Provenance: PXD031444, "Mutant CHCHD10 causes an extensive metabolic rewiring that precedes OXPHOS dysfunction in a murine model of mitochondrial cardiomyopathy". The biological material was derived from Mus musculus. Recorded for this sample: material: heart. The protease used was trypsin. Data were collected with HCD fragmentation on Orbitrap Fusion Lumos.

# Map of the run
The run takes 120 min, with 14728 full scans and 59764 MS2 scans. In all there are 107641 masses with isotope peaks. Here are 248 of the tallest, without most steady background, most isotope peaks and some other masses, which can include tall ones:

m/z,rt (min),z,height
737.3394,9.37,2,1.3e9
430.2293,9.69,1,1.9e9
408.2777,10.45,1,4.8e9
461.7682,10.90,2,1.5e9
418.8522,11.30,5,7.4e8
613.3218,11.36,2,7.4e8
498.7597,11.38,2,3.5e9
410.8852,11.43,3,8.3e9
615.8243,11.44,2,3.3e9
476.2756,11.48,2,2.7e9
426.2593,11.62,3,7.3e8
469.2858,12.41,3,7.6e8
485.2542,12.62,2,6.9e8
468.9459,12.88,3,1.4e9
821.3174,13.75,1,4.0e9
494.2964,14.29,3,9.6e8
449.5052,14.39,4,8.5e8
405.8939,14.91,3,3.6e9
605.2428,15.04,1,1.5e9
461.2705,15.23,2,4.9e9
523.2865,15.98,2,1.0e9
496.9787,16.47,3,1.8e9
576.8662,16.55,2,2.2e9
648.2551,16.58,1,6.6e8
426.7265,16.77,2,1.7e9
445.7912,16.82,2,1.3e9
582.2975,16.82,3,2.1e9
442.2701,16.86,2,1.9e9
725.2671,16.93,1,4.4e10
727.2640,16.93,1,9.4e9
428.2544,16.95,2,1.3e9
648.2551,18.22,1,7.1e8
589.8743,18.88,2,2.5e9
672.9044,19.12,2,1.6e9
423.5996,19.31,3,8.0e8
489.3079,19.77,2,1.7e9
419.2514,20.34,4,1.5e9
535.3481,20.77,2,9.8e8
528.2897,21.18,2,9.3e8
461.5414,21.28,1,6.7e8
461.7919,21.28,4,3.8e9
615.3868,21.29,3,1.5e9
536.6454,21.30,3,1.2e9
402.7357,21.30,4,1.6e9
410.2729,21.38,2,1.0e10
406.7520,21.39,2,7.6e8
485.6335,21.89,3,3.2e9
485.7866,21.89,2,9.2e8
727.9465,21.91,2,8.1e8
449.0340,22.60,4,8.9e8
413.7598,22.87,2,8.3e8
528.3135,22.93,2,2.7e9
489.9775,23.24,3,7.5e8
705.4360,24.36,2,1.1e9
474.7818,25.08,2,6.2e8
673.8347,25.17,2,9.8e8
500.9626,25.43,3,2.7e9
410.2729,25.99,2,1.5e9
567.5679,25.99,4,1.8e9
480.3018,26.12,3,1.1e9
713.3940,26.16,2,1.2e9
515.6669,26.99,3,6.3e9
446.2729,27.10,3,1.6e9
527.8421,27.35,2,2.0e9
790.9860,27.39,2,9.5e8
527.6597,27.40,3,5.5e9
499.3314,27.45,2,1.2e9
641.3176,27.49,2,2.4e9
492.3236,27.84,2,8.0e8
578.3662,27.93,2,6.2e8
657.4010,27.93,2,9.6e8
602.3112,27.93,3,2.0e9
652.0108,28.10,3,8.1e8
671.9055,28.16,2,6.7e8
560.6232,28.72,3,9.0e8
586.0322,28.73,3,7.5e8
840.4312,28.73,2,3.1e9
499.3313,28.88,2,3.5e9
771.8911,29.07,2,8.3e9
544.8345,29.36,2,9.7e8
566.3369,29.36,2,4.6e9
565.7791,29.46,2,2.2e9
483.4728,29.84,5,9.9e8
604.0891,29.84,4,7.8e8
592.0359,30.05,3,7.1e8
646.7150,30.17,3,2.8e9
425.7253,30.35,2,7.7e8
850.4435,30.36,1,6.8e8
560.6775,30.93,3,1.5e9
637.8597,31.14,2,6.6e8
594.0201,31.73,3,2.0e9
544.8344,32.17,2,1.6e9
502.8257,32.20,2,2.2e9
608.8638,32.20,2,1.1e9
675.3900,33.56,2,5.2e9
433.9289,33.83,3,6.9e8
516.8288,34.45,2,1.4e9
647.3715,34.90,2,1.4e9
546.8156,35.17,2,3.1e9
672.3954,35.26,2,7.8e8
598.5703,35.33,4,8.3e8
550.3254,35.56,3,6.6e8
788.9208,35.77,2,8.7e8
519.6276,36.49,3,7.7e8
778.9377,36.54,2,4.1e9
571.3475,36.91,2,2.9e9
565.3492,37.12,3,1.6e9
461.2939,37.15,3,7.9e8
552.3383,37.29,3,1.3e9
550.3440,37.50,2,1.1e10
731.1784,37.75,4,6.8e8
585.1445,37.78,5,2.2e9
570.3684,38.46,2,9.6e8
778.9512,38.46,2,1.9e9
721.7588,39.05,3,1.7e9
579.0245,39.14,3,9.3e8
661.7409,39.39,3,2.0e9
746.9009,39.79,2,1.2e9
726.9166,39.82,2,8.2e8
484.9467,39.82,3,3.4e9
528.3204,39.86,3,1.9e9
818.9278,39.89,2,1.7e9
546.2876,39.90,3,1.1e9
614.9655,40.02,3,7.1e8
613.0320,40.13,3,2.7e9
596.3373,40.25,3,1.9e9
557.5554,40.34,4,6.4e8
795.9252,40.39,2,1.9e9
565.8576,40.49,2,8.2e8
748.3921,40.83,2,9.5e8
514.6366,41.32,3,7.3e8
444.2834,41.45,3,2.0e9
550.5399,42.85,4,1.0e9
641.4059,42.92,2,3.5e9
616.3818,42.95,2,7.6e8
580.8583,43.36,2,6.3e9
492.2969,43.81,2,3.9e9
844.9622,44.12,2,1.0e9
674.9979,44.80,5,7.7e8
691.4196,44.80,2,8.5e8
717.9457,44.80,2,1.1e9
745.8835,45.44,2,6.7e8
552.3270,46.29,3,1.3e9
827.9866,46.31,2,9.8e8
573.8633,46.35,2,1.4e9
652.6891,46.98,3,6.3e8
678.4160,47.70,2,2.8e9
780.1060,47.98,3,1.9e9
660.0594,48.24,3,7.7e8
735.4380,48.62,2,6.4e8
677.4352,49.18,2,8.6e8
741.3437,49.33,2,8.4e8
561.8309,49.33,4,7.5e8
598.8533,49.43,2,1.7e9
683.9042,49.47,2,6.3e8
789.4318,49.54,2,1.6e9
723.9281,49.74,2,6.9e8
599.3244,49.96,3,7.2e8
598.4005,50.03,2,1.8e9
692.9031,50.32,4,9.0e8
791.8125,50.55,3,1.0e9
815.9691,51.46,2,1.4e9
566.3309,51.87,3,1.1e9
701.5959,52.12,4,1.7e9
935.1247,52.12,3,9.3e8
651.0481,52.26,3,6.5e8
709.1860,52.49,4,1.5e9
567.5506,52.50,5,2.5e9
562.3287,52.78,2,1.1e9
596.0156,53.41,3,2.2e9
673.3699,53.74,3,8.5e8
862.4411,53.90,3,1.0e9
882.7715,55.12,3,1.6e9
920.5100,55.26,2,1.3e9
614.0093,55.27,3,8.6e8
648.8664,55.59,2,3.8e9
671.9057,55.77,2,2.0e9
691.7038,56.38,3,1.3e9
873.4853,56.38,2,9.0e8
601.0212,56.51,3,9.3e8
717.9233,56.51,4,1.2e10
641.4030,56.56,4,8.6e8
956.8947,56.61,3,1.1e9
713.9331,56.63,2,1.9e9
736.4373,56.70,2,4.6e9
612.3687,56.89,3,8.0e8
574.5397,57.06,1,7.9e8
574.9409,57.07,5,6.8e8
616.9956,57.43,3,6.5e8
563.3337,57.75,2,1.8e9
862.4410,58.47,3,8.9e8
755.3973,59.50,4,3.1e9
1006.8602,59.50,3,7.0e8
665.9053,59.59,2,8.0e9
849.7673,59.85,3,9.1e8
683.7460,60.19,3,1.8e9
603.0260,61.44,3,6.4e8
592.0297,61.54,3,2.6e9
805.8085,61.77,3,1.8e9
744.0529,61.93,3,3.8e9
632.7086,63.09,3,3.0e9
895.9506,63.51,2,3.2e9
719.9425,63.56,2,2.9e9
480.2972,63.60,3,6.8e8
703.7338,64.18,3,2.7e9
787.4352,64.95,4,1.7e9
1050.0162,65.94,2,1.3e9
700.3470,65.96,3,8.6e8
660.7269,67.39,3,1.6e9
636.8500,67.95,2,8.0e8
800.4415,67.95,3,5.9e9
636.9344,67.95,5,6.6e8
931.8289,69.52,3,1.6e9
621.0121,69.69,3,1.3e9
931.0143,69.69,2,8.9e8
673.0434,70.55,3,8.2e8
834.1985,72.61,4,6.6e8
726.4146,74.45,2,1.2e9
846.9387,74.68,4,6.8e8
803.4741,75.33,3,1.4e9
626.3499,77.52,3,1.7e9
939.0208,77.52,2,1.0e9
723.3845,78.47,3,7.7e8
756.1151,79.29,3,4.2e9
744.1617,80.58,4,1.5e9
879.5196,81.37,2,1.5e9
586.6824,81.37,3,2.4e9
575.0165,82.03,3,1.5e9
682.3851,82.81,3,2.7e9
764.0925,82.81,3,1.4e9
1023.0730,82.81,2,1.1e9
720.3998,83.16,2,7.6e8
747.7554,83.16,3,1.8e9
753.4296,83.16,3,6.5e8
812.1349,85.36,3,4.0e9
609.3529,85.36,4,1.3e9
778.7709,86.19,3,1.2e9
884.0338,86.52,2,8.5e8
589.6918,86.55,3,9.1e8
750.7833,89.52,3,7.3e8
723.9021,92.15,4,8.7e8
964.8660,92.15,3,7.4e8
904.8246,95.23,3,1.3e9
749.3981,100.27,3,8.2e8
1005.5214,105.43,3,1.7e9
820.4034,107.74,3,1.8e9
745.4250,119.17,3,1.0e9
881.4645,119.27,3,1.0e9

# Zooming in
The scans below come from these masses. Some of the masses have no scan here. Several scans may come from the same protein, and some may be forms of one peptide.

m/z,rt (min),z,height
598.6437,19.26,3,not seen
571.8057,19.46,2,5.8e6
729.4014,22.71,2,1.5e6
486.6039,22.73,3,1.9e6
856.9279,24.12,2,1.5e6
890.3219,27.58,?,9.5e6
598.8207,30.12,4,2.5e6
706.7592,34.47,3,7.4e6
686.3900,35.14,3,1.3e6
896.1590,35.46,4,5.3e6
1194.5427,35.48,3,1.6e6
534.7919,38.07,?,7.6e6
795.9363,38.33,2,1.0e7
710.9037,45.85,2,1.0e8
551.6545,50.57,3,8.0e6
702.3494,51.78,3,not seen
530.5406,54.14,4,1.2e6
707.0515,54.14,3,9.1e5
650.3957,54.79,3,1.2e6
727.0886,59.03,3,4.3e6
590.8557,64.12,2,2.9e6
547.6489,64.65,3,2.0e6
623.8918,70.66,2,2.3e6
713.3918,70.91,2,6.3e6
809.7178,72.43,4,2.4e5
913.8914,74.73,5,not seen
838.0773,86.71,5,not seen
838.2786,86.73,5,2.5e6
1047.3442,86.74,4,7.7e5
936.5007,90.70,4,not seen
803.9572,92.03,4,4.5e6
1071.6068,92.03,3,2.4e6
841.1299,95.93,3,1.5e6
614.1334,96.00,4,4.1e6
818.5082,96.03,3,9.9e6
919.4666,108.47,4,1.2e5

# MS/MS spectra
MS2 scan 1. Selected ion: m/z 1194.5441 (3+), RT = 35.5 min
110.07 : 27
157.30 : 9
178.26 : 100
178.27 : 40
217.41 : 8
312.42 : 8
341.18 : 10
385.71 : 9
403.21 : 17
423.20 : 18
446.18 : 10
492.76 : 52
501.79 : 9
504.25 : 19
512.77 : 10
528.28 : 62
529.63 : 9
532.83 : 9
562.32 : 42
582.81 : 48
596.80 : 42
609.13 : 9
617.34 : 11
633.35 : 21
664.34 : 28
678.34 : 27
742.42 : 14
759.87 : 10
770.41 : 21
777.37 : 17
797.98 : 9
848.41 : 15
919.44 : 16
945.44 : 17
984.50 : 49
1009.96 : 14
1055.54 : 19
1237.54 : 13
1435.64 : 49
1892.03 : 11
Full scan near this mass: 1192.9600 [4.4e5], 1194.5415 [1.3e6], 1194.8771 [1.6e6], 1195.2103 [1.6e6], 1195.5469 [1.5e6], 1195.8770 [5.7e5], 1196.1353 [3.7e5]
Fragment ions:
b8++: 528.28
b7++: 492.76
y14: 1435.64
b7: 984.50
b3: 562.32
b9++: 596.80
b10++: 678.34
imm H: 110.07
b5: 770.41
b4: 633.35
y5: 504.25
b8: 1055.54
int. DAHV: 423.20
y7: 777.37
b14++: 945.44
y4: 403.21
y9: 919.44
y8: 848.41
b15++: 1009.96
a5: 742.42
y12: 1237.54
y6: 617.34
b11++: 759.87
b5++: 385.71
Top candidate: (tmtpro)-AADAHVDAHYYEQNEQPTGTC(cam)AAC(cam)ITGGNR
Chance of being right: 99%

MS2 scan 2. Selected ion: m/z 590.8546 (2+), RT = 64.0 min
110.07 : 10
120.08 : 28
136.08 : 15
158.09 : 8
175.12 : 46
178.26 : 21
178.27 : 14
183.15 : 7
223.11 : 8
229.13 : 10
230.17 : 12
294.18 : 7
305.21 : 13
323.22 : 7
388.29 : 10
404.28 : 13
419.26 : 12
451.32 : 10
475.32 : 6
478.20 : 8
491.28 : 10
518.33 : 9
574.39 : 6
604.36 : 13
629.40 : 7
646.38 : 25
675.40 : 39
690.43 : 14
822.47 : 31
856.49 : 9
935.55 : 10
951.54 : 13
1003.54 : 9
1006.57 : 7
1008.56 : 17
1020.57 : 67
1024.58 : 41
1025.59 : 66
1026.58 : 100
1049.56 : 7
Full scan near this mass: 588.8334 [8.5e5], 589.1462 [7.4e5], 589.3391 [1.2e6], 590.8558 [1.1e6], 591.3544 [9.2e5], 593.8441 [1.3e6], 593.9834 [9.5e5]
Fragment ions:
y1: 175.12
b4: 675.40
b5: 822.47
imm F: 120.08
y6: 690.43
b3: 604.36
whole tag: 305.21
b6: 935.55
b2: 491.28
y2-NH3: 229.13
y1-NH3: 158.09
Top candidate: (tmtpro)-GELAFLAR
Chance of being right: 99%

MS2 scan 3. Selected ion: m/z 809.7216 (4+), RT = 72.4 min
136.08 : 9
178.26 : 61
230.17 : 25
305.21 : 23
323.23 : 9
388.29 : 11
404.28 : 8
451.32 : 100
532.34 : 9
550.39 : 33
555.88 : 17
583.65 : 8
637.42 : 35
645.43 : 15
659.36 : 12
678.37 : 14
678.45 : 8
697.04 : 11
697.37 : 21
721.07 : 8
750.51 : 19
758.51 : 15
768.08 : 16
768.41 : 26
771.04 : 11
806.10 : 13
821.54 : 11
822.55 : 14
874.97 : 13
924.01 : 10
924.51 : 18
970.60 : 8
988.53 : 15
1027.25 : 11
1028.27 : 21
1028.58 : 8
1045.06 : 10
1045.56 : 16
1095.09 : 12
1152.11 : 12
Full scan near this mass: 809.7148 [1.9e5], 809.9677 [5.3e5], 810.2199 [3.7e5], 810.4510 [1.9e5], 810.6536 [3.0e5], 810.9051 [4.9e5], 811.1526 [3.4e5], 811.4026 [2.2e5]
Fragment ions:
y1: 451.32
y3: 637.42
y2: 550.39
b18+++ 13C: 768.41
whole tag: 305.21
b16+++ 13C: 697.37
y4: 750.51
b13++ 13C: 924.51
b16++ 13C: 1045.56
b18+++: 768.08
b4: 758.51
b3: 645.43
b16+++: 697.04
y5: 821.54
b13++: 924.01
b16++: 1045.06
b2: 532.34
b6: 970.60
b1: 404.28
Top candidate: (tmtpro)-VQLLPDHREPEEVQGGVNIALSVK(tmtpro)
Chance of being right: 90%

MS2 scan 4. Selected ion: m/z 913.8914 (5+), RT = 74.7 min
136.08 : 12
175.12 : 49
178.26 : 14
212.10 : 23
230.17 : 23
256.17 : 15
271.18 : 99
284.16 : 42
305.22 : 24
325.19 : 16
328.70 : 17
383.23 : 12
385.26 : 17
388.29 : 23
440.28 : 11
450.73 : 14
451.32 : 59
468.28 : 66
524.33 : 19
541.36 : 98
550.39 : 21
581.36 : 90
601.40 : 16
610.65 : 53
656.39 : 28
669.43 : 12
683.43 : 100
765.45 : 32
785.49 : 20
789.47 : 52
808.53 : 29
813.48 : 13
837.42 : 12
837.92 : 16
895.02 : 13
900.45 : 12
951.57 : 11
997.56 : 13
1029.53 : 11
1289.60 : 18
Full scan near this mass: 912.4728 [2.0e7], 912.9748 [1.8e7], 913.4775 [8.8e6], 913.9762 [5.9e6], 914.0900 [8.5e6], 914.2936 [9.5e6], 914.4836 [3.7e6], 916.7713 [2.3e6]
Fragment ions: nothing assigned
Top candidate: no confident match

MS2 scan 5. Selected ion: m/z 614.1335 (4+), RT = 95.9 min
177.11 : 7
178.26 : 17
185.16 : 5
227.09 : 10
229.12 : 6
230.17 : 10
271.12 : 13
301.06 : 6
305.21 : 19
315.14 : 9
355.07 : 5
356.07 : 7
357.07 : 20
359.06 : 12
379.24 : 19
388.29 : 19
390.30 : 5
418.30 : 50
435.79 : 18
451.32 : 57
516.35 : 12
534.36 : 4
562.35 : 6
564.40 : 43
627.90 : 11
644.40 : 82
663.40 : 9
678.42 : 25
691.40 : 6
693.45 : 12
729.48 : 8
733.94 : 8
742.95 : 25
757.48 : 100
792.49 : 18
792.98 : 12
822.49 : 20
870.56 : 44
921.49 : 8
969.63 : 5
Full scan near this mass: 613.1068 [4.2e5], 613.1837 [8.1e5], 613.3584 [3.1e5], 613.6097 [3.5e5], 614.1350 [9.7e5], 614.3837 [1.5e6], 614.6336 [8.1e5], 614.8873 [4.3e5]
Fragment ions:
b4: 757.48
b3: 644.40
y1: 451.32
b1: 418.30
b5: 870.56
y2: 564.40
y7++: 742.95
y6++: 678.42
y4: 822.49
whole tag: 305.21
y3: 693.45
int. TK(tmtpro)-H2O: 516.35
y5++: 627.90
int. ETK(tmtpro): 663.40
a4: 729.48
y7-H2O++: 733.94
int. K(tmtpro)EE: 691.40
int. K(tmtpro)E: 562.35
int. VE: 229.12
a1: 390.30
b6: 969.63
int. TK(tmtpro): 534.36
Top candidate: (tmtpro)-LPEILVETK(tmtpro)EEIK(tmtpro)
Chance of being right: 99%

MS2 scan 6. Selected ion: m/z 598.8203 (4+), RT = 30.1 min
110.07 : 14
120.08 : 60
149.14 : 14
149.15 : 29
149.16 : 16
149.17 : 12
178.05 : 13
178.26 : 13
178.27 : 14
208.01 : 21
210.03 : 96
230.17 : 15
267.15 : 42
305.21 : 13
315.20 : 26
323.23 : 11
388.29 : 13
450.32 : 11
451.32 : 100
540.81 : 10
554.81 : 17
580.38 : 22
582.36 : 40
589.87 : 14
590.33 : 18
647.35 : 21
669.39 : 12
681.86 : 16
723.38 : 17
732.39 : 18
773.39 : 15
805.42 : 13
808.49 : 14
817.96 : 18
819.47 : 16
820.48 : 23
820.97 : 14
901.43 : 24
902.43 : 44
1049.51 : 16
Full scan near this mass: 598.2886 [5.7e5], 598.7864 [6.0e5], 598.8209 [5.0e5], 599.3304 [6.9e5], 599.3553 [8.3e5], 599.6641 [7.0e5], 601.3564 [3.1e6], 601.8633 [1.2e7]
Fragment ions:
y1: 451.32
imm F: 120.08
y2: 582.36
b2: 580.38
b9++: 647.35
b11-H2O++: 732.39
b7++: 590.33
b6++: 554.81
b10-H2O++: 681.86
imm H: 110.07
b4: 808.49
whole tag: 305.21
b12++: 805.42
y3: 669.39
Top candidate: FK(tmtpro)VEYHAGGSTQNSMK(tmtpro)
Chance of being right: 99%

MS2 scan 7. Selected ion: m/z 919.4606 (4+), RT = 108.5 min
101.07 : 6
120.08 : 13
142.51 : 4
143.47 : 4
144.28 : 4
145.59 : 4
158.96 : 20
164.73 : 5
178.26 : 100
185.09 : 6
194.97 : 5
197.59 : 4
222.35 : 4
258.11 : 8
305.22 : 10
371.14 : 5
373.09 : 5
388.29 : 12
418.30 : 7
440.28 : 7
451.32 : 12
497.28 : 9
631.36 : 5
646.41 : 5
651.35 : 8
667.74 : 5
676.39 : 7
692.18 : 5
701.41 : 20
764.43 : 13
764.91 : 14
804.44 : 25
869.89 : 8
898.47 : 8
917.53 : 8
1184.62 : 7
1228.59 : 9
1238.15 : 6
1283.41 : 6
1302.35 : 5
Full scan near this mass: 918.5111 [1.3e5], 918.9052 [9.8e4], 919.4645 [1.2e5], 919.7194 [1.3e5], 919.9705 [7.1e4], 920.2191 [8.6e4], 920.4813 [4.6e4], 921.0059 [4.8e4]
Fragment ions: nothing assigned
Top candidate: none found

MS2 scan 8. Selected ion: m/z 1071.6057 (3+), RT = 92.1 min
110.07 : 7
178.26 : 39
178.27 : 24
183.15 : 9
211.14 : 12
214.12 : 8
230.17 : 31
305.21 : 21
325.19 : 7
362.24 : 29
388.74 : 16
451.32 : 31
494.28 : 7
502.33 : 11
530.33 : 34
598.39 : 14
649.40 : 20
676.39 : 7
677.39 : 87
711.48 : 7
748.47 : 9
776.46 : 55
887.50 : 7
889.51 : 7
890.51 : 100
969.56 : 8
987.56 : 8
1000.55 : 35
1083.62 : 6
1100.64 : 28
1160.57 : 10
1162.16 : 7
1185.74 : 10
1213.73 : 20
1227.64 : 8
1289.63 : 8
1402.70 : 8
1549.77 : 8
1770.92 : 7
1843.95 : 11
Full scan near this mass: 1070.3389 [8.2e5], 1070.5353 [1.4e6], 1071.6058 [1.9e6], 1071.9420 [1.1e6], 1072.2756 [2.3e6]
Fragment ions:
b6: 890.51
b4: 677.39
b5: 776.46
y11++: 1000.55
b3: 530.33
y1: 451.32
b1: 362.24
b8: 1100.64
whole tag: 305.21
b9: 1213.73
a4: 649.40
y2: 598.39
int. PL: 211.14
a3: 502.33
a9: 1185.74
int. PL-CO: 183.15
a5: 748.47
y5: 969.56
b7: 987.56
int. VN: 214.12
y7: 1227.64
y3: 711.48
y14++: 1162.16
int. ENK(tmtpro): 676.39
int. NPL: 325.19
y9++: 887.50
b8-NH3: 1083.62
Top candidate: (tmtpro)-GPAFVNPLIPENK(tmtpro)EEEELFK(tmtpro)
Chance of being right: 99%

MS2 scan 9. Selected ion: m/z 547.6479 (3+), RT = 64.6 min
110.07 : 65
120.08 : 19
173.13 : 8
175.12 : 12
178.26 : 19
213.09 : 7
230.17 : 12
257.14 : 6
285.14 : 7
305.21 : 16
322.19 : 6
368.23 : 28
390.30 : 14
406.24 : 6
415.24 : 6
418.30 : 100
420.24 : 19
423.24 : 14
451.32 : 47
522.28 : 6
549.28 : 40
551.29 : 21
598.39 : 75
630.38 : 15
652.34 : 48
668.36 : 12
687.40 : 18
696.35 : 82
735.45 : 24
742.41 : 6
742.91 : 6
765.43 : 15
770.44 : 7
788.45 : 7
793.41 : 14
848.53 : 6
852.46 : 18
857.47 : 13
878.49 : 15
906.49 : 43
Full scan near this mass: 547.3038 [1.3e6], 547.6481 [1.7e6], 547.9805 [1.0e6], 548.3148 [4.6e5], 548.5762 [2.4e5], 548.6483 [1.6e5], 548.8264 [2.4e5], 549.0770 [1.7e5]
Fragment ions:
b3: 696.35
y2: 598.39
imm H: 110.07
y1: 451.32
b5: 906.49
b2: 549.28
y3++: 368.23
y3: 735.45
b1: 420.24
imm F: 120.08
whole tag: 305.21
a5: 878.49
b4: 793.41
a3: 668.36
int. HF: 285.14
y4: 848.53
int. HF-CO: 257.14
b6++: 522.28
Top candidate: (tmtpro)-DEFPLHFK(tmtpro)
Chance of being right: 99%
Likely co-fragmented peptide: (tmtpro)-LPDGTSLTQTFR (3+, m/z 547.30): y1 175.12, y2 322.19, y3 423.24, y4 551.29, b3 630.38, y5 652.34, b4 687.40, y6 765.43, b5 788.45, y7 852.46

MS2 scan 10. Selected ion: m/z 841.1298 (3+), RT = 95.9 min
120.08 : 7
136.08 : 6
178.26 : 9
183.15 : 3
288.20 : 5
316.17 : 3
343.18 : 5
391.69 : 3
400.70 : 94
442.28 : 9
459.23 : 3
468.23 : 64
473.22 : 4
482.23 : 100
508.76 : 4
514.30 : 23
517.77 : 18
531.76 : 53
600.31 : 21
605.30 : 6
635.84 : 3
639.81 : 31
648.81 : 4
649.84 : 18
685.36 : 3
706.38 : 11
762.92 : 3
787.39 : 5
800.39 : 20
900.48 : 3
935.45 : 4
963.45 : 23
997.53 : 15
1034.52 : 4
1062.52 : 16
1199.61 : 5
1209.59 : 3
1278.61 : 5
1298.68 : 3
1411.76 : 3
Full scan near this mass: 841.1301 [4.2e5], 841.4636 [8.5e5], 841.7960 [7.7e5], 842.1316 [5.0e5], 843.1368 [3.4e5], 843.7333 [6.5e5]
Fragment ions:
y4: 514.30
b7++: 600.31
b8++: 649.84
y9: 997.53
b9++: 706.38
imm Y: 136.08
b7: 1199.61
y2: 288.20
y7: 787.39
y8: 900.48
b8: 1298.68
b10++: 762.92
b9: 1411.76
Top candidate: (tmtpro)-MRDSYIEVLLPLGTDPELR
Chance of being right: 90%

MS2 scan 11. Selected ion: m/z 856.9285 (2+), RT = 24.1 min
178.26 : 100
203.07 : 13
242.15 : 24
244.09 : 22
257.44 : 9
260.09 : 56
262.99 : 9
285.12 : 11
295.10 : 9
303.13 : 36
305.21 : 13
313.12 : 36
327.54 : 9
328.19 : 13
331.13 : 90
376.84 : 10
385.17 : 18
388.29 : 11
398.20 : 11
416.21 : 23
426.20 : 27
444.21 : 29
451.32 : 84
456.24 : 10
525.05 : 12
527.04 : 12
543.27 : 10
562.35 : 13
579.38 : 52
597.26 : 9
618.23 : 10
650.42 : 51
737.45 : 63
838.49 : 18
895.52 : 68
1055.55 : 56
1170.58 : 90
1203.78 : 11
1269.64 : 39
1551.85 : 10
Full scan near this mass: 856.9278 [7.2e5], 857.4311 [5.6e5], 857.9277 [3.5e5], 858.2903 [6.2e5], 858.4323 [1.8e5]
Fragment ions:
b4: 331.13
y8: 1170.58
y1: 451.32
y6: 895.52
y4: 737.45
y7: 1055.55
b3: 260.09
y2: 579.38
y3: 650.42
y9: 1269.64
a4: 303.13
b4-H2O: 313.12
b5: 444.21
b5-H2O: 426.20
int. GAL: 242.15
a5: 416.21
int. DGA: 244.09
y5: 838.49
int. LVD: 328.19
whole tag: 305.21
y2-NH3: 562.35
b2: 203.07
b6: 543.27
Top candidate: SDGALVDC(cam)GTSAQK(tmtpro)
Chance of being right: 99%

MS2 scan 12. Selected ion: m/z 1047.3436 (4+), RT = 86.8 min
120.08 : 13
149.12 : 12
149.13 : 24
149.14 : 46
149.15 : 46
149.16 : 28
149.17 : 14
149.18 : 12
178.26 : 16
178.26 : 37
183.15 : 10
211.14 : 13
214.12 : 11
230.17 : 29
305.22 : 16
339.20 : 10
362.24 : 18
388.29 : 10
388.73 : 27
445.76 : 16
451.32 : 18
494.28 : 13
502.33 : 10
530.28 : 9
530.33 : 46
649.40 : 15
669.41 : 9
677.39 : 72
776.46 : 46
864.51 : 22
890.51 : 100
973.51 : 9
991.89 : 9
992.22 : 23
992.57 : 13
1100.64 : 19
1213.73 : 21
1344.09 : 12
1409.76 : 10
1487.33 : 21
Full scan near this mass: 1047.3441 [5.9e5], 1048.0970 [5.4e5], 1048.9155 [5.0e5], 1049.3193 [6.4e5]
Against scan 8, this peptide measures about 973.55 Da heavier. The peaks in common include that scan's b1, b3, b4, b5, b6, b8, b9 and y1. Shifted by that mass, divided by the ion's charge: scan 8's y11++ to 1487.33 (y17++ here).
Fragment ions:
b6: 890.51
b4: 677.39
b3: 530.33
b5: 776.46
y17+++ 13C: 992.22
y5: 864.51
y17++: 1487.33
b9: 1213.73
b8: 1100.64
b1: 362.24
y1: 451.32
whole tag: 305.22
a4: 649.40
y6: 992.57
imm F: 120.08
int. PL: 211.14
int. VN: 214.12
int. PL-CO: 183.15
a3: 502.33
y17+++: 991.89
Top candidate: (tmtpro)-GPAFVNPLIPENK(tmtpro)EEEELFK(tmtpro)QGELNK(tmtpro)
Chance of being right: 90%

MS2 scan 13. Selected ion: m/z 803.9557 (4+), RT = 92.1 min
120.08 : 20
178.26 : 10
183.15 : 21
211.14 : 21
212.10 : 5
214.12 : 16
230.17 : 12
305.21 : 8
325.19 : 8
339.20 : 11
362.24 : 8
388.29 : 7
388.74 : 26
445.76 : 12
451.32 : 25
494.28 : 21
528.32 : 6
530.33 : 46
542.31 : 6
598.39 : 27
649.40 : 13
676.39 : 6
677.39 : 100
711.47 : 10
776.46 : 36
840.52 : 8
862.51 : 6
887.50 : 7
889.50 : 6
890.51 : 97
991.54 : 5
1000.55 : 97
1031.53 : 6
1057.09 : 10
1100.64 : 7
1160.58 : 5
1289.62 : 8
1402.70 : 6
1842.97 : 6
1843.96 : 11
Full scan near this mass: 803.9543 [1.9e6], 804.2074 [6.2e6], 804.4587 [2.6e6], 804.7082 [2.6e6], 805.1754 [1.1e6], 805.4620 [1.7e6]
Same neutral mass as scan 8, in a different charge state and at about the same time. Recurring here: scan 8's b5, b6, b8, y1, y2, y3, y9++ and y11++.
Fragment ions:
b4: 677.39
b6: 890.51
y11++: 1000.55
b3: 530.33
b5: 776.46
y2: 598.39
y1: 451.32
int. PL-CO: 183.15
int. PL: 211.14
imm F: 120.08
int. VN: 214.12
a4: 649.40
y12++: 1057.09
y3: 711.47
b1: 362.24
int. NPL: 325.19
whole tag: 305.21
y4: 840.52
y9++: 887.50
b8: 1100.64
int. ENK(tmtpro): 676.39
int. PENK(tmtpro)EE: 1031.53
a6: 862.51
int. NP: 212.10
y11-H2O++: 991.54
Top candidate: (tmtpro)-GPAFVNPLIPENK(tmtpro)EEEELFK(tmtpro)
Chance of being right: 99%

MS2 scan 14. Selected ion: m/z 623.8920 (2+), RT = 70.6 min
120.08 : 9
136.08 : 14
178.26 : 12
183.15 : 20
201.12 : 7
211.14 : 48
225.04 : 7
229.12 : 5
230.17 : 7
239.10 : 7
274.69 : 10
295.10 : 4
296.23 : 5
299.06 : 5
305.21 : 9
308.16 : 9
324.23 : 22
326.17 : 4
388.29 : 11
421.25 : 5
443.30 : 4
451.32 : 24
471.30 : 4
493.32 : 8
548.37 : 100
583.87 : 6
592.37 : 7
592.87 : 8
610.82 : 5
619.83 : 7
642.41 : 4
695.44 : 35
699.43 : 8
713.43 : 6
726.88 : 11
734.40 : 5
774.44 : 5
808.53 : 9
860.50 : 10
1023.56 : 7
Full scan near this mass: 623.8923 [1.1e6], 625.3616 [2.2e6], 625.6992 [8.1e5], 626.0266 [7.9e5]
Fragment ions:
y2: 548.37
int. PL: 211.14
y3: 695.44
y1: 451.32
int. PLI: 324.23
int. PL-CO: 183.15
b3-H2O: 308.16
whole tag: 305.21
y4: 808.53
imm F: 120.08
a2: 201.12
b4-H2O: 421.25
b2: 229.12
b3: 326.17
int. PLIF: 471.30
Top candidate: EVPLIFPK(tmtpro)
Chance of being right: 99%

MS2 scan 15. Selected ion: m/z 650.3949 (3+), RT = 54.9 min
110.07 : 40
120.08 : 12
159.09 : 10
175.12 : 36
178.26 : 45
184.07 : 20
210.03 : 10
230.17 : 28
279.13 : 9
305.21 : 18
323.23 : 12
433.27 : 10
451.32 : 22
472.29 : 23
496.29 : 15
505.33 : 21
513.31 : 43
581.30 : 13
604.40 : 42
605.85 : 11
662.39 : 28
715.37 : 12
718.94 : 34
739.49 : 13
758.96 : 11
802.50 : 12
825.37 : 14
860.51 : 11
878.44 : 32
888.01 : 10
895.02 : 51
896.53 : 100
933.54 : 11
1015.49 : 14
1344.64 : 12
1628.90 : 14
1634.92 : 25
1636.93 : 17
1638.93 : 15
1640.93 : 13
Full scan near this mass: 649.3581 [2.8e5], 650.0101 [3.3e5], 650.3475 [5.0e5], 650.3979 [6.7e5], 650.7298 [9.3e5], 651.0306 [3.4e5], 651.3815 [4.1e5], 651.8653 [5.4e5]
Fragment ions:
y4: 513.31
y1: 175.12
b7++: 718.94
b6++: 662.39
whole tag: 305.21
y4-NH3: 496.29
y6: 739.49
b5++: 605.85
y10++: 758.96
b1: 433.27
Top candidate: (tmtpro)-QSK(tmtpro)EELIPQLR
Chance of being right: 99%

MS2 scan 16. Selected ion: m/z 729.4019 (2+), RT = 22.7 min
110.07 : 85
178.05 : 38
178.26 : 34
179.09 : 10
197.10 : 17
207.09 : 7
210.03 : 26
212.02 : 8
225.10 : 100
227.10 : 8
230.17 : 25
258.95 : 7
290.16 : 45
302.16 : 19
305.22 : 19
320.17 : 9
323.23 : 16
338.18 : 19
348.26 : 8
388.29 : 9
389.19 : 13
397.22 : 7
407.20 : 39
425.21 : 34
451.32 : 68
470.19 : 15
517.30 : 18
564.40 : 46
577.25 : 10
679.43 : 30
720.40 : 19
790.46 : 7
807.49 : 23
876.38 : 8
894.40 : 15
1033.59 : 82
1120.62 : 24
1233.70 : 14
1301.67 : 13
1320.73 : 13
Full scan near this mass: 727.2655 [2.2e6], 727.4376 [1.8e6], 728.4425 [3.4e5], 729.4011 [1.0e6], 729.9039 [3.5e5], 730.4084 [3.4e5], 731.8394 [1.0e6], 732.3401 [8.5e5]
Fragment ions:
b2: 225.10
imm H: 110.07
y6: 1033.59
y1: 451.32
y2: 564.40
b4-H2O: 407.20
b4: 425.21
y3: 679.43
y7: 1120.62
y4: 807.49
b3: 338.18
p-H2O++: 720.40
whole tag: 305.22
y6++: 517.30
a2: 197.10
b8: 894.40
int. PEQD: 470.19
y8: 1233.70
y9: 1320.73
b3-H2O: 320.17
int. PE: 227.10
b8-H2O: 876.38
a4: 397.22
y4-NH3: 790.46
b2-H2O: 207.09
Top candidate: HSLSPEQDIK(tmtpro)
Chance of being right: 99%

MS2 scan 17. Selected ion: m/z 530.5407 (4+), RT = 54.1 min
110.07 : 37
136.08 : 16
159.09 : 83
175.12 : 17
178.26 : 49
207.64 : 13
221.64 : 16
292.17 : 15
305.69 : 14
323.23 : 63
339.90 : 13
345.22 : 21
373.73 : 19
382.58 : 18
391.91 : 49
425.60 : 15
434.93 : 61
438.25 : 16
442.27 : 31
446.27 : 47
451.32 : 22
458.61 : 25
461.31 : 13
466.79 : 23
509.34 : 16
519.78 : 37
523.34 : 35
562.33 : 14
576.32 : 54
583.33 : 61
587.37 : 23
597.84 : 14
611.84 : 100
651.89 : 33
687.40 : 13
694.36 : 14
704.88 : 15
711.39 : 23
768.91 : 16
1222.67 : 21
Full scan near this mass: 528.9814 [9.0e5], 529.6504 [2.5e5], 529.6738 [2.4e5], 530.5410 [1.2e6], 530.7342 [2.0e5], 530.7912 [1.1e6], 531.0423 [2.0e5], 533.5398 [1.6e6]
Fragment ions:
b8++: 611.84
imm W: 159.09
y5: 583.33
b7++: 576.32
y4: 446.27
b6++: 519.78
imm H: 110.07
y6: 711.39
y3: 345.22
b8: 1222.67
b4++: 373.73
y1: 175.12
imm Y: 136.08
b10++: 768.91
b5++: 438.25
b9++: 704.88
y5++: 292.17
y6-NH3: 694.36
Top candidate: (tmtpro)-ARVDEYLAWQHTGLR
Chance of being right: 99%

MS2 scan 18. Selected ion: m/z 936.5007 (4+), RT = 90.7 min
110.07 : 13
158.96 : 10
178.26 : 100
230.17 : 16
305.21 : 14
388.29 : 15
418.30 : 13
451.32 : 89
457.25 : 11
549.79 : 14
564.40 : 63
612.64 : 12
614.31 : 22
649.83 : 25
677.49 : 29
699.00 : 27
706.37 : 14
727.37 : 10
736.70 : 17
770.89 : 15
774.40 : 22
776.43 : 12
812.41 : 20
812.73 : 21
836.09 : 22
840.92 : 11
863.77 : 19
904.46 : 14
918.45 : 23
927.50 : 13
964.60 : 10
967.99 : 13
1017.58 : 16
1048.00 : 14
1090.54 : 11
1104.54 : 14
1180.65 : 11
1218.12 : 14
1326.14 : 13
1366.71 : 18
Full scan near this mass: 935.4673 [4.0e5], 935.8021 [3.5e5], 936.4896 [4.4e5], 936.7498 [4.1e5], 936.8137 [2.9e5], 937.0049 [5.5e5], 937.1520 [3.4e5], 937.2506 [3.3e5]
Fragment ions:
y1: 451.32
y2: 564.40
y3: 677.49
b16+++: 699.00
b9++: 649.83
b14++: 918.45
b8++: 614.31
b18+++: 774.40
b20+++: 836.09
b19+++: 812.41
b17+++: 736.70
b11++: 770.89
whole tag: 305.21
b7++: 549.79
b16++: 1048.00
b19++: 1218.12
b10++: 706.37
b17++: 1104.54
imm H: 110.07
b15++: 967.99
b1: 418.30
b4: 776.43
b14+++: 612.64
b13-H2O++: 840.92
b5++: 457.25
y6: 964.60
Top candidate: (tmtpro)-LWGDHGQEALESAHVC(cam)LINATATGTEILK(tmtpro)
Chance of being right: 99%

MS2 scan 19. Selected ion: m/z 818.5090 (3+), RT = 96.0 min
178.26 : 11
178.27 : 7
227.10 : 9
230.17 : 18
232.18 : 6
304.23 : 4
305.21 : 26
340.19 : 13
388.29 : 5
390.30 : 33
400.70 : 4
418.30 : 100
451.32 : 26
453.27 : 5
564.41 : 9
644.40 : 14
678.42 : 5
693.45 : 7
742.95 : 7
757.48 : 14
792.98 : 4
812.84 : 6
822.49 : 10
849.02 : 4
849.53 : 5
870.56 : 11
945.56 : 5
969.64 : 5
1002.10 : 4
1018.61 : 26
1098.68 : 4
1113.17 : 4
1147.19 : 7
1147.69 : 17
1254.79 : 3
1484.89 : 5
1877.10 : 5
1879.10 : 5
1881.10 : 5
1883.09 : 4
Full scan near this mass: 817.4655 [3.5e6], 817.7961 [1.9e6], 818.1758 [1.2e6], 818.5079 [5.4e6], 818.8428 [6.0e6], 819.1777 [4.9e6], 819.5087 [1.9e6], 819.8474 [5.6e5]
Same neutral mass as scan 5, in a different charge state and at about the same time. Recurring here: that scan's b5, b6, y1, y2, y3, y4, y6++ and y7++.
Fragment ions:
b1: 418.30
a1: 390.30
whole tag: 305.21
y1: 451.32
y12++: 1018.61
b3: 644.40
b4: 757.48
int. PEI: 340.19
b5: 870.56
y4: 822.49
int. PE: 227.10
y2: 564.41
y3: 693.45
y7++: 742.95
p-NH3+++: 812.84
int. PEIL: 453.27
b6: 969.64
y7: 1484.89
y6++: 678.42
y9++ 13C: 849.53
b11++: 945.56
y9++: 849.02
b7: 1098.68
b12++: 1002.10
y5: 1254.79
Top candidate: (tmtpro)-LPEILVETK(tmtpro)EEIK(tmtpro)
Chance of being right: 99%

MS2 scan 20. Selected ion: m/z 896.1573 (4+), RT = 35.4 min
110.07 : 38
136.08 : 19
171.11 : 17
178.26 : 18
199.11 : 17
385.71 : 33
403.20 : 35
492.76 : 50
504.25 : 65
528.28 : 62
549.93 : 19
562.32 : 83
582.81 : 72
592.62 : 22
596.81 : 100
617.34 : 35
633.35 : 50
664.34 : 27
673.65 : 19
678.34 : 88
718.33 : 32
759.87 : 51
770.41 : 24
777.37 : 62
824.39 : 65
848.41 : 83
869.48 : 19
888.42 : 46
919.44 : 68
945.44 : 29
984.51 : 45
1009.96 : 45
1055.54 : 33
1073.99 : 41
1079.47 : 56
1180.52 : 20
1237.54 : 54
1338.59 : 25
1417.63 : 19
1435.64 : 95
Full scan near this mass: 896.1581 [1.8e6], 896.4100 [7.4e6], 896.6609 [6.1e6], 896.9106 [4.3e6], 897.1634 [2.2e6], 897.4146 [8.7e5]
Same neutral mass as scan 1, at another charge and at about the same time. Shared peaks include that scan's y4, y5, y6, y7, y8, y9, y12 and y14.
Fragment ions:
b9++: 596.81
y14: 1435.64
b10++: 678.34
b3: 562.32
y8: 848.41
y9: 919.44
b12++: 824.39
y5: 504.25
b8++: 528.28
y7: 777.37
y10: 1079.47
y12: 1237.54
b11++: 759.87
b7++: 492.76
b4: 633.35
b13++: 888.42
b7: 984.51
b15++: 1009.96
b16++: 1073.99
imm H: 110.07
y6: 617.34
y4: 403.20
b5++: 385.71
b8: 1055.54
y14++: 718.33
b14++: 945.44
y13: 1338.59
b5: 770.41
b13+++: 592.62
y11: 1180.52
imm Y: 136.08
b12+++: 549.93
b15+++: 673.65
y14-H2O: 1417.63
b6: 869.48
int. PT-CO: 171.11
int. PT: 199.11
Top candidate: (tmtpro)-AADAHVDAHYYEQNEQPTGTC(cam)AAC(cam)ITGGNR
Chance of being right: 99%

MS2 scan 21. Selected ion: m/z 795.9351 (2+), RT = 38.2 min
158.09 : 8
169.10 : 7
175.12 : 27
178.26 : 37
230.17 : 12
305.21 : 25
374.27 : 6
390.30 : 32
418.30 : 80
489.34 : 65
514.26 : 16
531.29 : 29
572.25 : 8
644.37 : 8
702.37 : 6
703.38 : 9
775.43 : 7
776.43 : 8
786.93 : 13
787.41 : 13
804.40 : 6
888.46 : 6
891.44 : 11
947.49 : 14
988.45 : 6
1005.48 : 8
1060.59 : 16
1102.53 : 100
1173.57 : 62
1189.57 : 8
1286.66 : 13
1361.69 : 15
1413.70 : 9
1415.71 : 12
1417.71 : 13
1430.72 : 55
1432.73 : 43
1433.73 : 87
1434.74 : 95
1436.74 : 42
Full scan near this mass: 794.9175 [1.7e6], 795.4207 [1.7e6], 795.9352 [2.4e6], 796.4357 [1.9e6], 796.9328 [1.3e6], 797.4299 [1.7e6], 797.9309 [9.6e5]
Fragment ions:
y10: 1102.53
b1: 418.30
b2: 489.34
y11: 1173.57
a1: 390.30
y5: 531.29
y1: 175.12
whole tag: 305.21
y5-NH3: 514.26
b7: 1060.59
b6: 947.49
p-H2O++: 786.93
y8: 891.44
y9: 1005.48
int. PNSC(cam)L: 572.25
y6: 644.37
y1-NH3: 158.09
int. AP: 169.10
y9-NH3: 988.45
y7: 804.40
Top candidate: (tmtpro)-LAPNSC(cam)LPATSR
Chance of being right: 99%

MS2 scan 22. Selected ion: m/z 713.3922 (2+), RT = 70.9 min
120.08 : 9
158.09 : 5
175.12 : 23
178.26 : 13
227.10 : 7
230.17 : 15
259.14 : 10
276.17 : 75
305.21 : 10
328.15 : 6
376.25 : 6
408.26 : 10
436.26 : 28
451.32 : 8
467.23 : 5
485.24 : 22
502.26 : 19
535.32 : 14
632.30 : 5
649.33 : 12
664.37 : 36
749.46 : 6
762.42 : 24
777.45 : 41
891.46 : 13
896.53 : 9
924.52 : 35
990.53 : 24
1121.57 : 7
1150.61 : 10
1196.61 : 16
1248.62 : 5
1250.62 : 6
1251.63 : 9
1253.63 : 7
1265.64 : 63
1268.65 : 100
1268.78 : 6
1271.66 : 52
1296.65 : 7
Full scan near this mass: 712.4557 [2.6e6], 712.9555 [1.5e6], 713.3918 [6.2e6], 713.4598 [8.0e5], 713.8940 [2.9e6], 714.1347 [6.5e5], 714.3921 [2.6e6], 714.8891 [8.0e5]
Fragment ions:
y2: 276.17
b4: 777.45
b3: 664.37
b5: 924.52
b1: 436.26
y8: 990.53
y6: 762.42
y1: 175.12
y4-NH3: 485.24
y4: 502.26
b2: 535.32
y7: 891.46
y5: 649.33
y2-NH3: 259.14
a1: 408.26
b7: 1150.61
whole tag: 305.21
a5: 896.53
imm F: 120.08
int. PE: 227.10
int. PET: 328.15
a4: 749.46
y5-NH3: 632.30
y1-NH3: 158.09
Top candidate: (tmtpro)-MVELFPETR
Chance of being right: 99%

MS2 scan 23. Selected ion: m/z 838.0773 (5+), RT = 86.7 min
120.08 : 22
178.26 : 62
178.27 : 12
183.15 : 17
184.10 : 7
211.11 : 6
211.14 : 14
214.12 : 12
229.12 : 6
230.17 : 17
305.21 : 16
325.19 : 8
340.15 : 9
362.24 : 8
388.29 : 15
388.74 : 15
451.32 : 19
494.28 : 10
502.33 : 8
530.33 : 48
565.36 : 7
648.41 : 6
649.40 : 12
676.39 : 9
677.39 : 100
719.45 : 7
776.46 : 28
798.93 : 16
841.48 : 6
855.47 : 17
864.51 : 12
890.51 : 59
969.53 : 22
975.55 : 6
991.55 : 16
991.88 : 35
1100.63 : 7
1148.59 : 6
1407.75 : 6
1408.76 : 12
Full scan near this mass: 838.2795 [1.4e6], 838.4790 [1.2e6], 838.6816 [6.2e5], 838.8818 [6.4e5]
The same neutral mass as scan 12, at another charge and at about the same time. The peaks in common include scan 12's b3, b4, b5, b6, b8, y1, y5 and y17+++.
Fragment ions:
b4: 677.39
b6: 890.51
b3: 530.33
y17+++: 991.88
b5: 776.46
imm F: 120.08
y1: 451.32
int. PL-CO: 183.15
whole tag: 305.21
int. PL: 211.14
y5: 864.51
a4: 649.40
int. VN: 214.12
int. ENK(tmtpro): 676.39
int. NPL: 325.19
b1: 362.24
a3: 502.33
y2: 565.36
b8: 1100.63
Top candidate: (tmtpro)-GPAFVNPLIPENK(tmtpro)EEEELFK(tmtpro)QGELNK(tmtpro)
Chance of being right: 90%

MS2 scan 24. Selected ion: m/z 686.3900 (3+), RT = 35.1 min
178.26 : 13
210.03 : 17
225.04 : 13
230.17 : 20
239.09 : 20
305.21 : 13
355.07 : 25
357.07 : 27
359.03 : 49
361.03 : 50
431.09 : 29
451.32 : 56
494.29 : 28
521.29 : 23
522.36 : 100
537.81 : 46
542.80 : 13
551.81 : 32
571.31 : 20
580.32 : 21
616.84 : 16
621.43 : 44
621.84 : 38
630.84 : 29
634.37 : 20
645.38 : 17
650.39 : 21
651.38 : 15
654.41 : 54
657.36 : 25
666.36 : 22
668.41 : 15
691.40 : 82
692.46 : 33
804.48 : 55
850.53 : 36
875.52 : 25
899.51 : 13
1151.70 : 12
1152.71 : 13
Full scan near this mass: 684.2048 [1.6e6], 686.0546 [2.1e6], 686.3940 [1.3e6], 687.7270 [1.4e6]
Fragment ions: nothing assigned
Top candidate: unassigned

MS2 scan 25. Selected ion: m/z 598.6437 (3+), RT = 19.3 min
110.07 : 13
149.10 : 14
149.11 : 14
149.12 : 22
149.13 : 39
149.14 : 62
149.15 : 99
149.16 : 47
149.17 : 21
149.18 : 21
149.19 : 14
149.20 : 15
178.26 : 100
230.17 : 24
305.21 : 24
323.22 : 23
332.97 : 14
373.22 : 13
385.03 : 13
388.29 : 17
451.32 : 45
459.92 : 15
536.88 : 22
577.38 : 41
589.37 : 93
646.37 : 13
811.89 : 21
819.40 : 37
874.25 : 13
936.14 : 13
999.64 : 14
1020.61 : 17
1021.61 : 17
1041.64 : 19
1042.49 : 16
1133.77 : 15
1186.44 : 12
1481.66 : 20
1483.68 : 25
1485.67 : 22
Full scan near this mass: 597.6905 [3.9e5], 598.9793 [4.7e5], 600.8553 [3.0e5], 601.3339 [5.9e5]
Fragment ions: nothing assigned
Top candidate: no peptide assigned

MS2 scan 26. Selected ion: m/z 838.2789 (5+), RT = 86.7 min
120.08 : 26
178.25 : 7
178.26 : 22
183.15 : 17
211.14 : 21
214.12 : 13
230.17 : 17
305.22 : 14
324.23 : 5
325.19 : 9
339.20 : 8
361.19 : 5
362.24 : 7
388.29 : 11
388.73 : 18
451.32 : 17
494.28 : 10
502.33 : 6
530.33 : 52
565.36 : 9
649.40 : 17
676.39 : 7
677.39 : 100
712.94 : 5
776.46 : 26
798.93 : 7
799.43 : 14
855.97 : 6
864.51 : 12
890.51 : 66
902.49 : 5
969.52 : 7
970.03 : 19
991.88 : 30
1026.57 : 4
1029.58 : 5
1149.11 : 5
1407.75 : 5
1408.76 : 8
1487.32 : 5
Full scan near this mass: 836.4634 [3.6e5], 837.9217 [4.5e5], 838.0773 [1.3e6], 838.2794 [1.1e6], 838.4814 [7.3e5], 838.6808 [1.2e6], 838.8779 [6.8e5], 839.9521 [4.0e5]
Fragment ions:
b4: 677.39
b6: 890.51
b3: 530.33
y17+++: 991.88
imm F: 120.08
b5: 776.46
int. PL: 211.14
y1: 451.32
a4: 649.40
int. PL-CO: 183.15
whole tag: 305.22
int. VN: 214.12
y5: 864.51
int. NPL: 325.19
y2: 565.36
int. ENK(tmtpro): 676.39
b1: 362.24
a3: 502.33
int. FVN: 361.19
y7++: 712.94
int. PENK(tmtpro)E: 902.49
int. PLI: 324.23
y17++: 1487.32
y18+++: 1029.58
Top candidate: (tmtpro)-GPAFVNPLIPENK(tmtpro)EEEELFK(tmtpro)QGELNK(tmtpro) with an M+1 precursor
Chance of being right: 90%

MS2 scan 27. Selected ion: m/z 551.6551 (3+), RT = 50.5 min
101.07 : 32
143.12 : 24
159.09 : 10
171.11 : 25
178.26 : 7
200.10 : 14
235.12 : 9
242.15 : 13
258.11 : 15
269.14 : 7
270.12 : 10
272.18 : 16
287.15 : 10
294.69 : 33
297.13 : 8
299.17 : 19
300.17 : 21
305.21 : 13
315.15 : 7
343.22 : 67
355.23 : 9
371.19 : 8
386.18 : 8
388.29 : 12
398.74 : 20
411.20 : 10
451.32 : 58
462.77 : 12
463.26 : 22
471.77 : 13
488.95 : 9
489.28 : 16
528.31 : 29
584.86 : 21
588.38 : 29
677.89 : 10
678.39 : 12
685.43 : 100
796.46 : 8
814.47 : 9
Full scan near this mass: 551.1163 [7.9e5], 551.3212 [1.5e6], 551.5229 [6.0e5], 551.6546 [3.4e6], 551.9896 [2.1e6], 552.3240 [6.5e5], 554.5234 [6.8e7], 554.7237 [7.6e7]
Fragment ions:
y3: 685.43
y3++: 343.22
y1: 451.32
y2++: 294.69
imm Q: 101.07
y6++: 528.31
y2: 588.38
b2: 171.11
a2: 143.12
y5-NH3++: 463.26
int. WL: 300.17
y7++: 584.86
y4-H2O++: 398.74
b3: 299.17
int. WL-CO: 272.18
int. QE: 258.11
int. AQ: 200.10
int. IQ: 242.15
whole tag: 305.21
y5++: 471.77
y8++ 13C: 678.39
y5-H2O++: 462.77
y8++: 677.89
imm W: 159.09
int. QW-CO: 287.15
int. LIQ: 355.23
y4: 814.47
int. PH: 235.12
y4-H2O: 796.46
int. AQW: 386.18
int. IQE: 371.19
int. QW: 315.15
Top candidate: VAQWLIQEPHK(tmtpro)
Chance of being right: 99%

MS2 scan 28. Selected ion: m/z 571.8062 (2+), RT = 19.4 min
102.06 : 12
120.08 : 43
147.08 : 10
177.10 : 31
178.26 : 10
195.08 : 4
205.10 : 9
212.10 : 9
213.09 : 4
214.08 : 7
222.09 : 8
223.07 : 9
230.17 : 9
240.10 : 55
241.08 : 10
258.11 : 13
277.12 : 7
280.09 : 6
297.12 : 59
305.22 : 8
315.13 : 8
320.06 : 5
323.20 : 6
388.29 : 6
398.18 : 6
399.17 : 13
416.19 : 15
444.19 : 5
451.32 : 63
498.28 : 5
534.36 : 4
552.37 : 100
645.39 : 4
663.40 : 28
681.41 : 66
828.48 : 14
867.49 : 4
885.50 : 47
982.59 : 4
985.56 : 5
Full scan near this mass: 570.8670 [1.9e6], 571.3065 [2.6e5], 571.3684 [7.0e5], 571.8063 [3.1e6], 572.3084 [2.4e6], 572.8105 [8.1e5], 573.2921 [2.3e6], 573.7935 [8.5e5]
Fragment ions:
y2: 552.37
y3: 681.41
y1: 451.32
b3-H2O: 297.12
b2-H2O: 240.10
y5: 885.50
imm F: 120.08
int. GF-CO: 177.10
y3-H2O: 663.40
y4: 828.48
b2: 258.11
a1: 102.06
b2-NH3: 241.08
int. GF: 205.10
whole tag: 305.22
b3: 315.13
int. FE: 277.12
b4-H2O: 444.19
y6-H2O++: 498.28
y2-H2O: 534.36
y5-H2O: 867.49
Top candidate: EQGFETK(tmtpro)
Chance of being right: 99%

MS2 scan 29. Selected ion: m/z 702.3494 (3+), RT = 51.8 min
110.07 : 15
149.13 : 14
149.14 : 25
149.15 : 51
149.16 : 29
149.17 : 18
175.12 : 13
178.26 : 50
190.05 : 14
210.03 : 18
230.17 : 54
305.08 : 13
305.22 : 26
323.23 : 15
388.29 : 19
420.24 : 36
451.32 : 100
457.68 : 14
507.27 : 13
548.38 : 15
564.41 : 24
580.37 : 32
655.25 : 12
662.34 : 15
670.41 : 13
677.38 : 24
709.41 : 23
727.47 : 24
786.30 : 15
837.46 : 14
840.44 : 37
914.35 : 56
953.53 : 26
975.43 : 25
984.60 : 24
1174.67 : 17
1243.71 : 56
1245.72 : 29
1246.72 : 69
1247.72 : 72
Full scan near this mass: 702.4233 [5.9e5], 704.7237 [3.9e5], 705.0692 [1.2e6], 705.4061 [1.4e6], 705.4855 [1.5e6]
Fragment ions:
y1: 451.32
b7: 914.35
y2: 580.37
whole tag: 305.22
y3: 709.41
y8-NH3: 1174.67
imm H: 110.07
b6: 786.30
b7++: 457.68
y4: 837.46
b5: 655.25
Top candidate: C(cam)HELDMQVAALQEEK(tmtpro)
Chance of being right: 99%

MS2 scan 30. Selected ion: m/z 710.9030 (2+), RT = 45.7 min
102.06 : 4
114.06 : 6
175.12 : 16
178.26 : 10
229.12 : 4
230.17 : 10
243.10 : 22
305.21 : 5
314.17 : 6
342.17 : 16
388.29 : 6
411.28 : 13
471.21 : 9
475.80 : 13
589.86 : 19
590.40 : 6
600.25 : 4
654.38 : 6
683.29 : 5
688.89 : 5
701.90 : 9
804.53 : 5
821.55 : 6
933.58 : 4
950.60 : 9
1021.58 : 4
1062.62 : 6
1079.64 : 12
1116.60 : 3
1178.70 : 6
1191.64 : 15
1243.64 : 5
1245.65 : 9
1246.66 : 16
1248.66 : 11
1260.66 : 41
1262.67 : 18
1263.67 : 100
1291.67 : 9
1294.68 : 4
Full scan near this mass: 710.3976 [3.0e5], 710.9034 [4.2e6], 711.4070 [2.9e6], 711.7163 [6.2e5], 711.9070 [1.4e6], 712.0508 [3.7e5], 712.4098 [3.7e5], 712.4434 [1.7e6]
Fragment ions:
b2: 243.10
y7++: 589.86
b3: 342.17
y1: 175.12
y4++: 411.28
y5++: 475.80
y6: 1079.64
b4: 471.21
p-H2O++: 701.90
y5: 950.60
y8++: 654.38
b1: 114.06
y2-NH3: 590.40
y4: 821.55
a3: 314.17
y6-NH3: 1062.62
y7: 1178.70
b6-H2O: 683.29
whole tag: 305.21
y4-NH3: 804.53
b5: 600.25
int. EV: 229.12
y5-NH3: 933.58
imm E: 102.06
Top candidate: (ac)-AEVEETLK(tmtpro)R
Chance of being right: 99%

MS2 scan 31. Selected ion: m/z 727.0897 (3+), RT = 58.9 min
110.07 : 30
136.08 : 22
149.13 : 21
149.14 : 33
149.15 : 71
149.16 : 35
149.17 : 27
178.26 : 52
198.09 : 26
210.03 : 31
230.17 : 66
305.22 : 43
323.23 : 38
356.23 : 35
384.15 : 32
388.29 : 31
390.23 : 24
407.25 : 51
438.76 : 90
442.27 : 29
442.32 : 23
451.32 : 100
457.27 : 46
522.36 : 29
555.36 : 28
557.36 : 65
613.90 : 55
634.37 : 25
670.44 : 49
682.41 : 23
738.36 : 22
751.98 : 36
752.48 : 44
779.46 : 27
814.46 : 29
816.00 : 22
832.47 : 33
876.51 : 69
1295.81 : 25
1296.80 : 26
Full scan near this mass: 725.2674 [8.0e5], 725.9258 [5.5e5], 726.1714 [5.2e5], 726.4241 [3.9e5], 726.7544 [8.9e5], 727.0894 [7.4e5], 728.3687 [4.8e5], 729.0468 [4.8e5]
Fragment ions:
y1: 451.32
y6++: 438.76
y6: 876.51
whole tag: 305.22
b5: 832.47
b5-H2O: 814.46
y5: 779.46
b3: 634.37
y5++: 390.23
y4: 682.41
Top candidate: (tmtpro)-LESPTVSTLAPPSSGK(tmtpro)
Chance of being right: 90%

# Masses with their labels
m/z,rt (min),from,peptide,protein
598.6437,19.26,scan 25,not assigned,-
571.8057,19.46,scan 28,EQGFETK(tmtpro),Adk
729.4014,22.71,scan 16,HSLSPEQDIK(tmtpro),Acot9 (or a close relative)
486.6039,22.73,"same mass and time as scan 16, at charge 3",HSLSPEQDIK(tmtpro),Acot9 (or a close relative)
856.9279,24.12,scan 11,SDGALVDC(cam)GTSAQK(tmtpro),Spr
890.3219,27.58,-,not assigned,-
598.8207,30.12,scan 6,FK(tmtpro)VEYHAGGSTQNSMK(tmtpro),Adk
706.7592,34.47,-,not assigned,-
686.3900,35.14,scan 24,not assigned,-
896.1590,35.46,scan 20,(tmtpro)-AADAHVDAHYYEQNEQPTGTC(cam)AAC(cam)ITGGNR,Adk
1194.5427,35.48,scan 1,(tmtpro)-AADAHVDAHYYEQNEQPTGTC(cam)AAC(cam)ITGGNR,Adk
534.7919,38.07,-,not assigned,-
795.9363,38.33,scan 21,(tmtpro)-LAPNSC(cam)LPATSR,Fbxo40
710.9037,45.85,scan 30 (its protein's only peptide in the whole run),(ac)-AEVEETLK(tmtpro)R,Dynlrb1 (rests on one peptide)
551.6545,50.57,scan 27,VAQWLIQEPHK(tmtpro),Adk
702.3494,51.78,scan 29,C(cam)HELDMQVAALQEEK(tmtpro),Hook3
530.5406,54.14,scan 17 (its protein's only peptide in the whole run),(tmtpro)-ARVDEYLAWQHTGLR,Gstt1 (rests on one peptide)
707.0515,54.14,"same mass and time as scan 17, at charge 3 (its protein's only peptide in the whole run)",(tmtpro)-ARVDEYLAWQHTGLR,Gstt1 (rests on one peptide)
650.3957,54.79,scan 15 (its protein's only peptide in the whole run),(tmtpro)-QSK(tmtpro)EELIPQLR,Usp47 (rests on one peptide)
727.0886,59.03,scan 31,(tmtpro)-LESPTVSTLAPPSSGK(tmtpro),Pycr2
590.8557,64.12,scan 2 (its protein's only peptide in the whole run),(tmtpro)-GELAFLAR,Ppp2r3a (rests on one peptide)
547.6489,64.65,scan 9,(tmtpro)-DEFPLHFK(tmtpro),Fbxo40
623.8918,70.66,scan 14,EVPLIFPK(tmtpro),Acot9 (or a close relative)
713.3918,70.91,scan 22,(tmtpro)-MVELFPETR,Fbxo40
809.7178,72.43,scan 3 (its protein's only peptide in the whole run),(tmtpro)-VQLLPDHREPEEVQGGVNIALSVK(tmtpro),Tgfbr3 (rests on one peptide)
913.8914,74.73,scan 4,not assigned,-
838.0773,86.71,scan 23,(tmtpro)-GPAFVNPLIPENK(tmtpro)EEEELFK(tmtpro)QGELNK(tmtpro),Acot9
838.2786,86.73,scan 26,(tmtpro)-GPAFVNPLIPENK(tmtpro)EEEELFK(tmtpro)QGELNK(tmtpro) with an M+1 precursor,Acot9
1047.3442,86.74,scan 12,(tmtpro)-GPAFVNPLIPENK(tmtpro)EEEELFK(tmtpro)QGELNK(tmtpro),Acot9
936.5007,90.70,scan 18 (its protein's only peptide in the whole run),(tmtpro)-LWGDHGQEALESAHVC(cam)LINATATGTEILK(tmtpro),Nae1 (rests on one peptide)
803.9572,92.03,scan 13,(tmtpro)-GPAFVNPLIPENK(tmtpro)EEEELFK(tmtpro),Acot9
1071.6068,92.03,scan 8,(tmtpro)-GPAFVNPLIPENK(tmtpro)EEEELFK(tmtpro),Acot9
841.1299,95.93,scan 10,(tmtpro)-MRDSYIEVLLPLGTDPELR,Acot9
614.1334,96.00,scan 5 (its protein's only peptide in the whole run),(tmtpro)-LPEILVETK(tmtpro)EEIK(tmtpro),Ldhd (rests on one peptide)
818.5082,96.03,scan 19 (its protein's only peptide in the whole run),(tmtpro)-LPEILVETK(tmtpro)EEIK(tmtpro),Ldhd (rests on one peptide)
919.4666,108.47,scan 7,not assigned,-

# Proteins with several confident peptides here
- Scans 1, 6, 20, 27 and 28: 4 peptides of Adenosine kinase (Adk, P55264). These scans cover residues 72-98, 119-148 and 249-255 of its 361 residues.
- Scans 8, 10, 12, 13, 14, 16, 23 and 26: 5 peptides of Acyl-coenzyme A thioesterase 9, mitochondrial (Acot9, Q9R0X4). These scans cover residues 82-100, 156-165, 212-237 and 400-407 of its 439 residues. 2 of the peptides could also come from a close relative.
- Scans 9, 21 and 22: 3 peptides of F-box only protein 40 (Fbxo40, P62932). These scans cover residues 143-151, 180-191 and 488-495 of its 710 residues.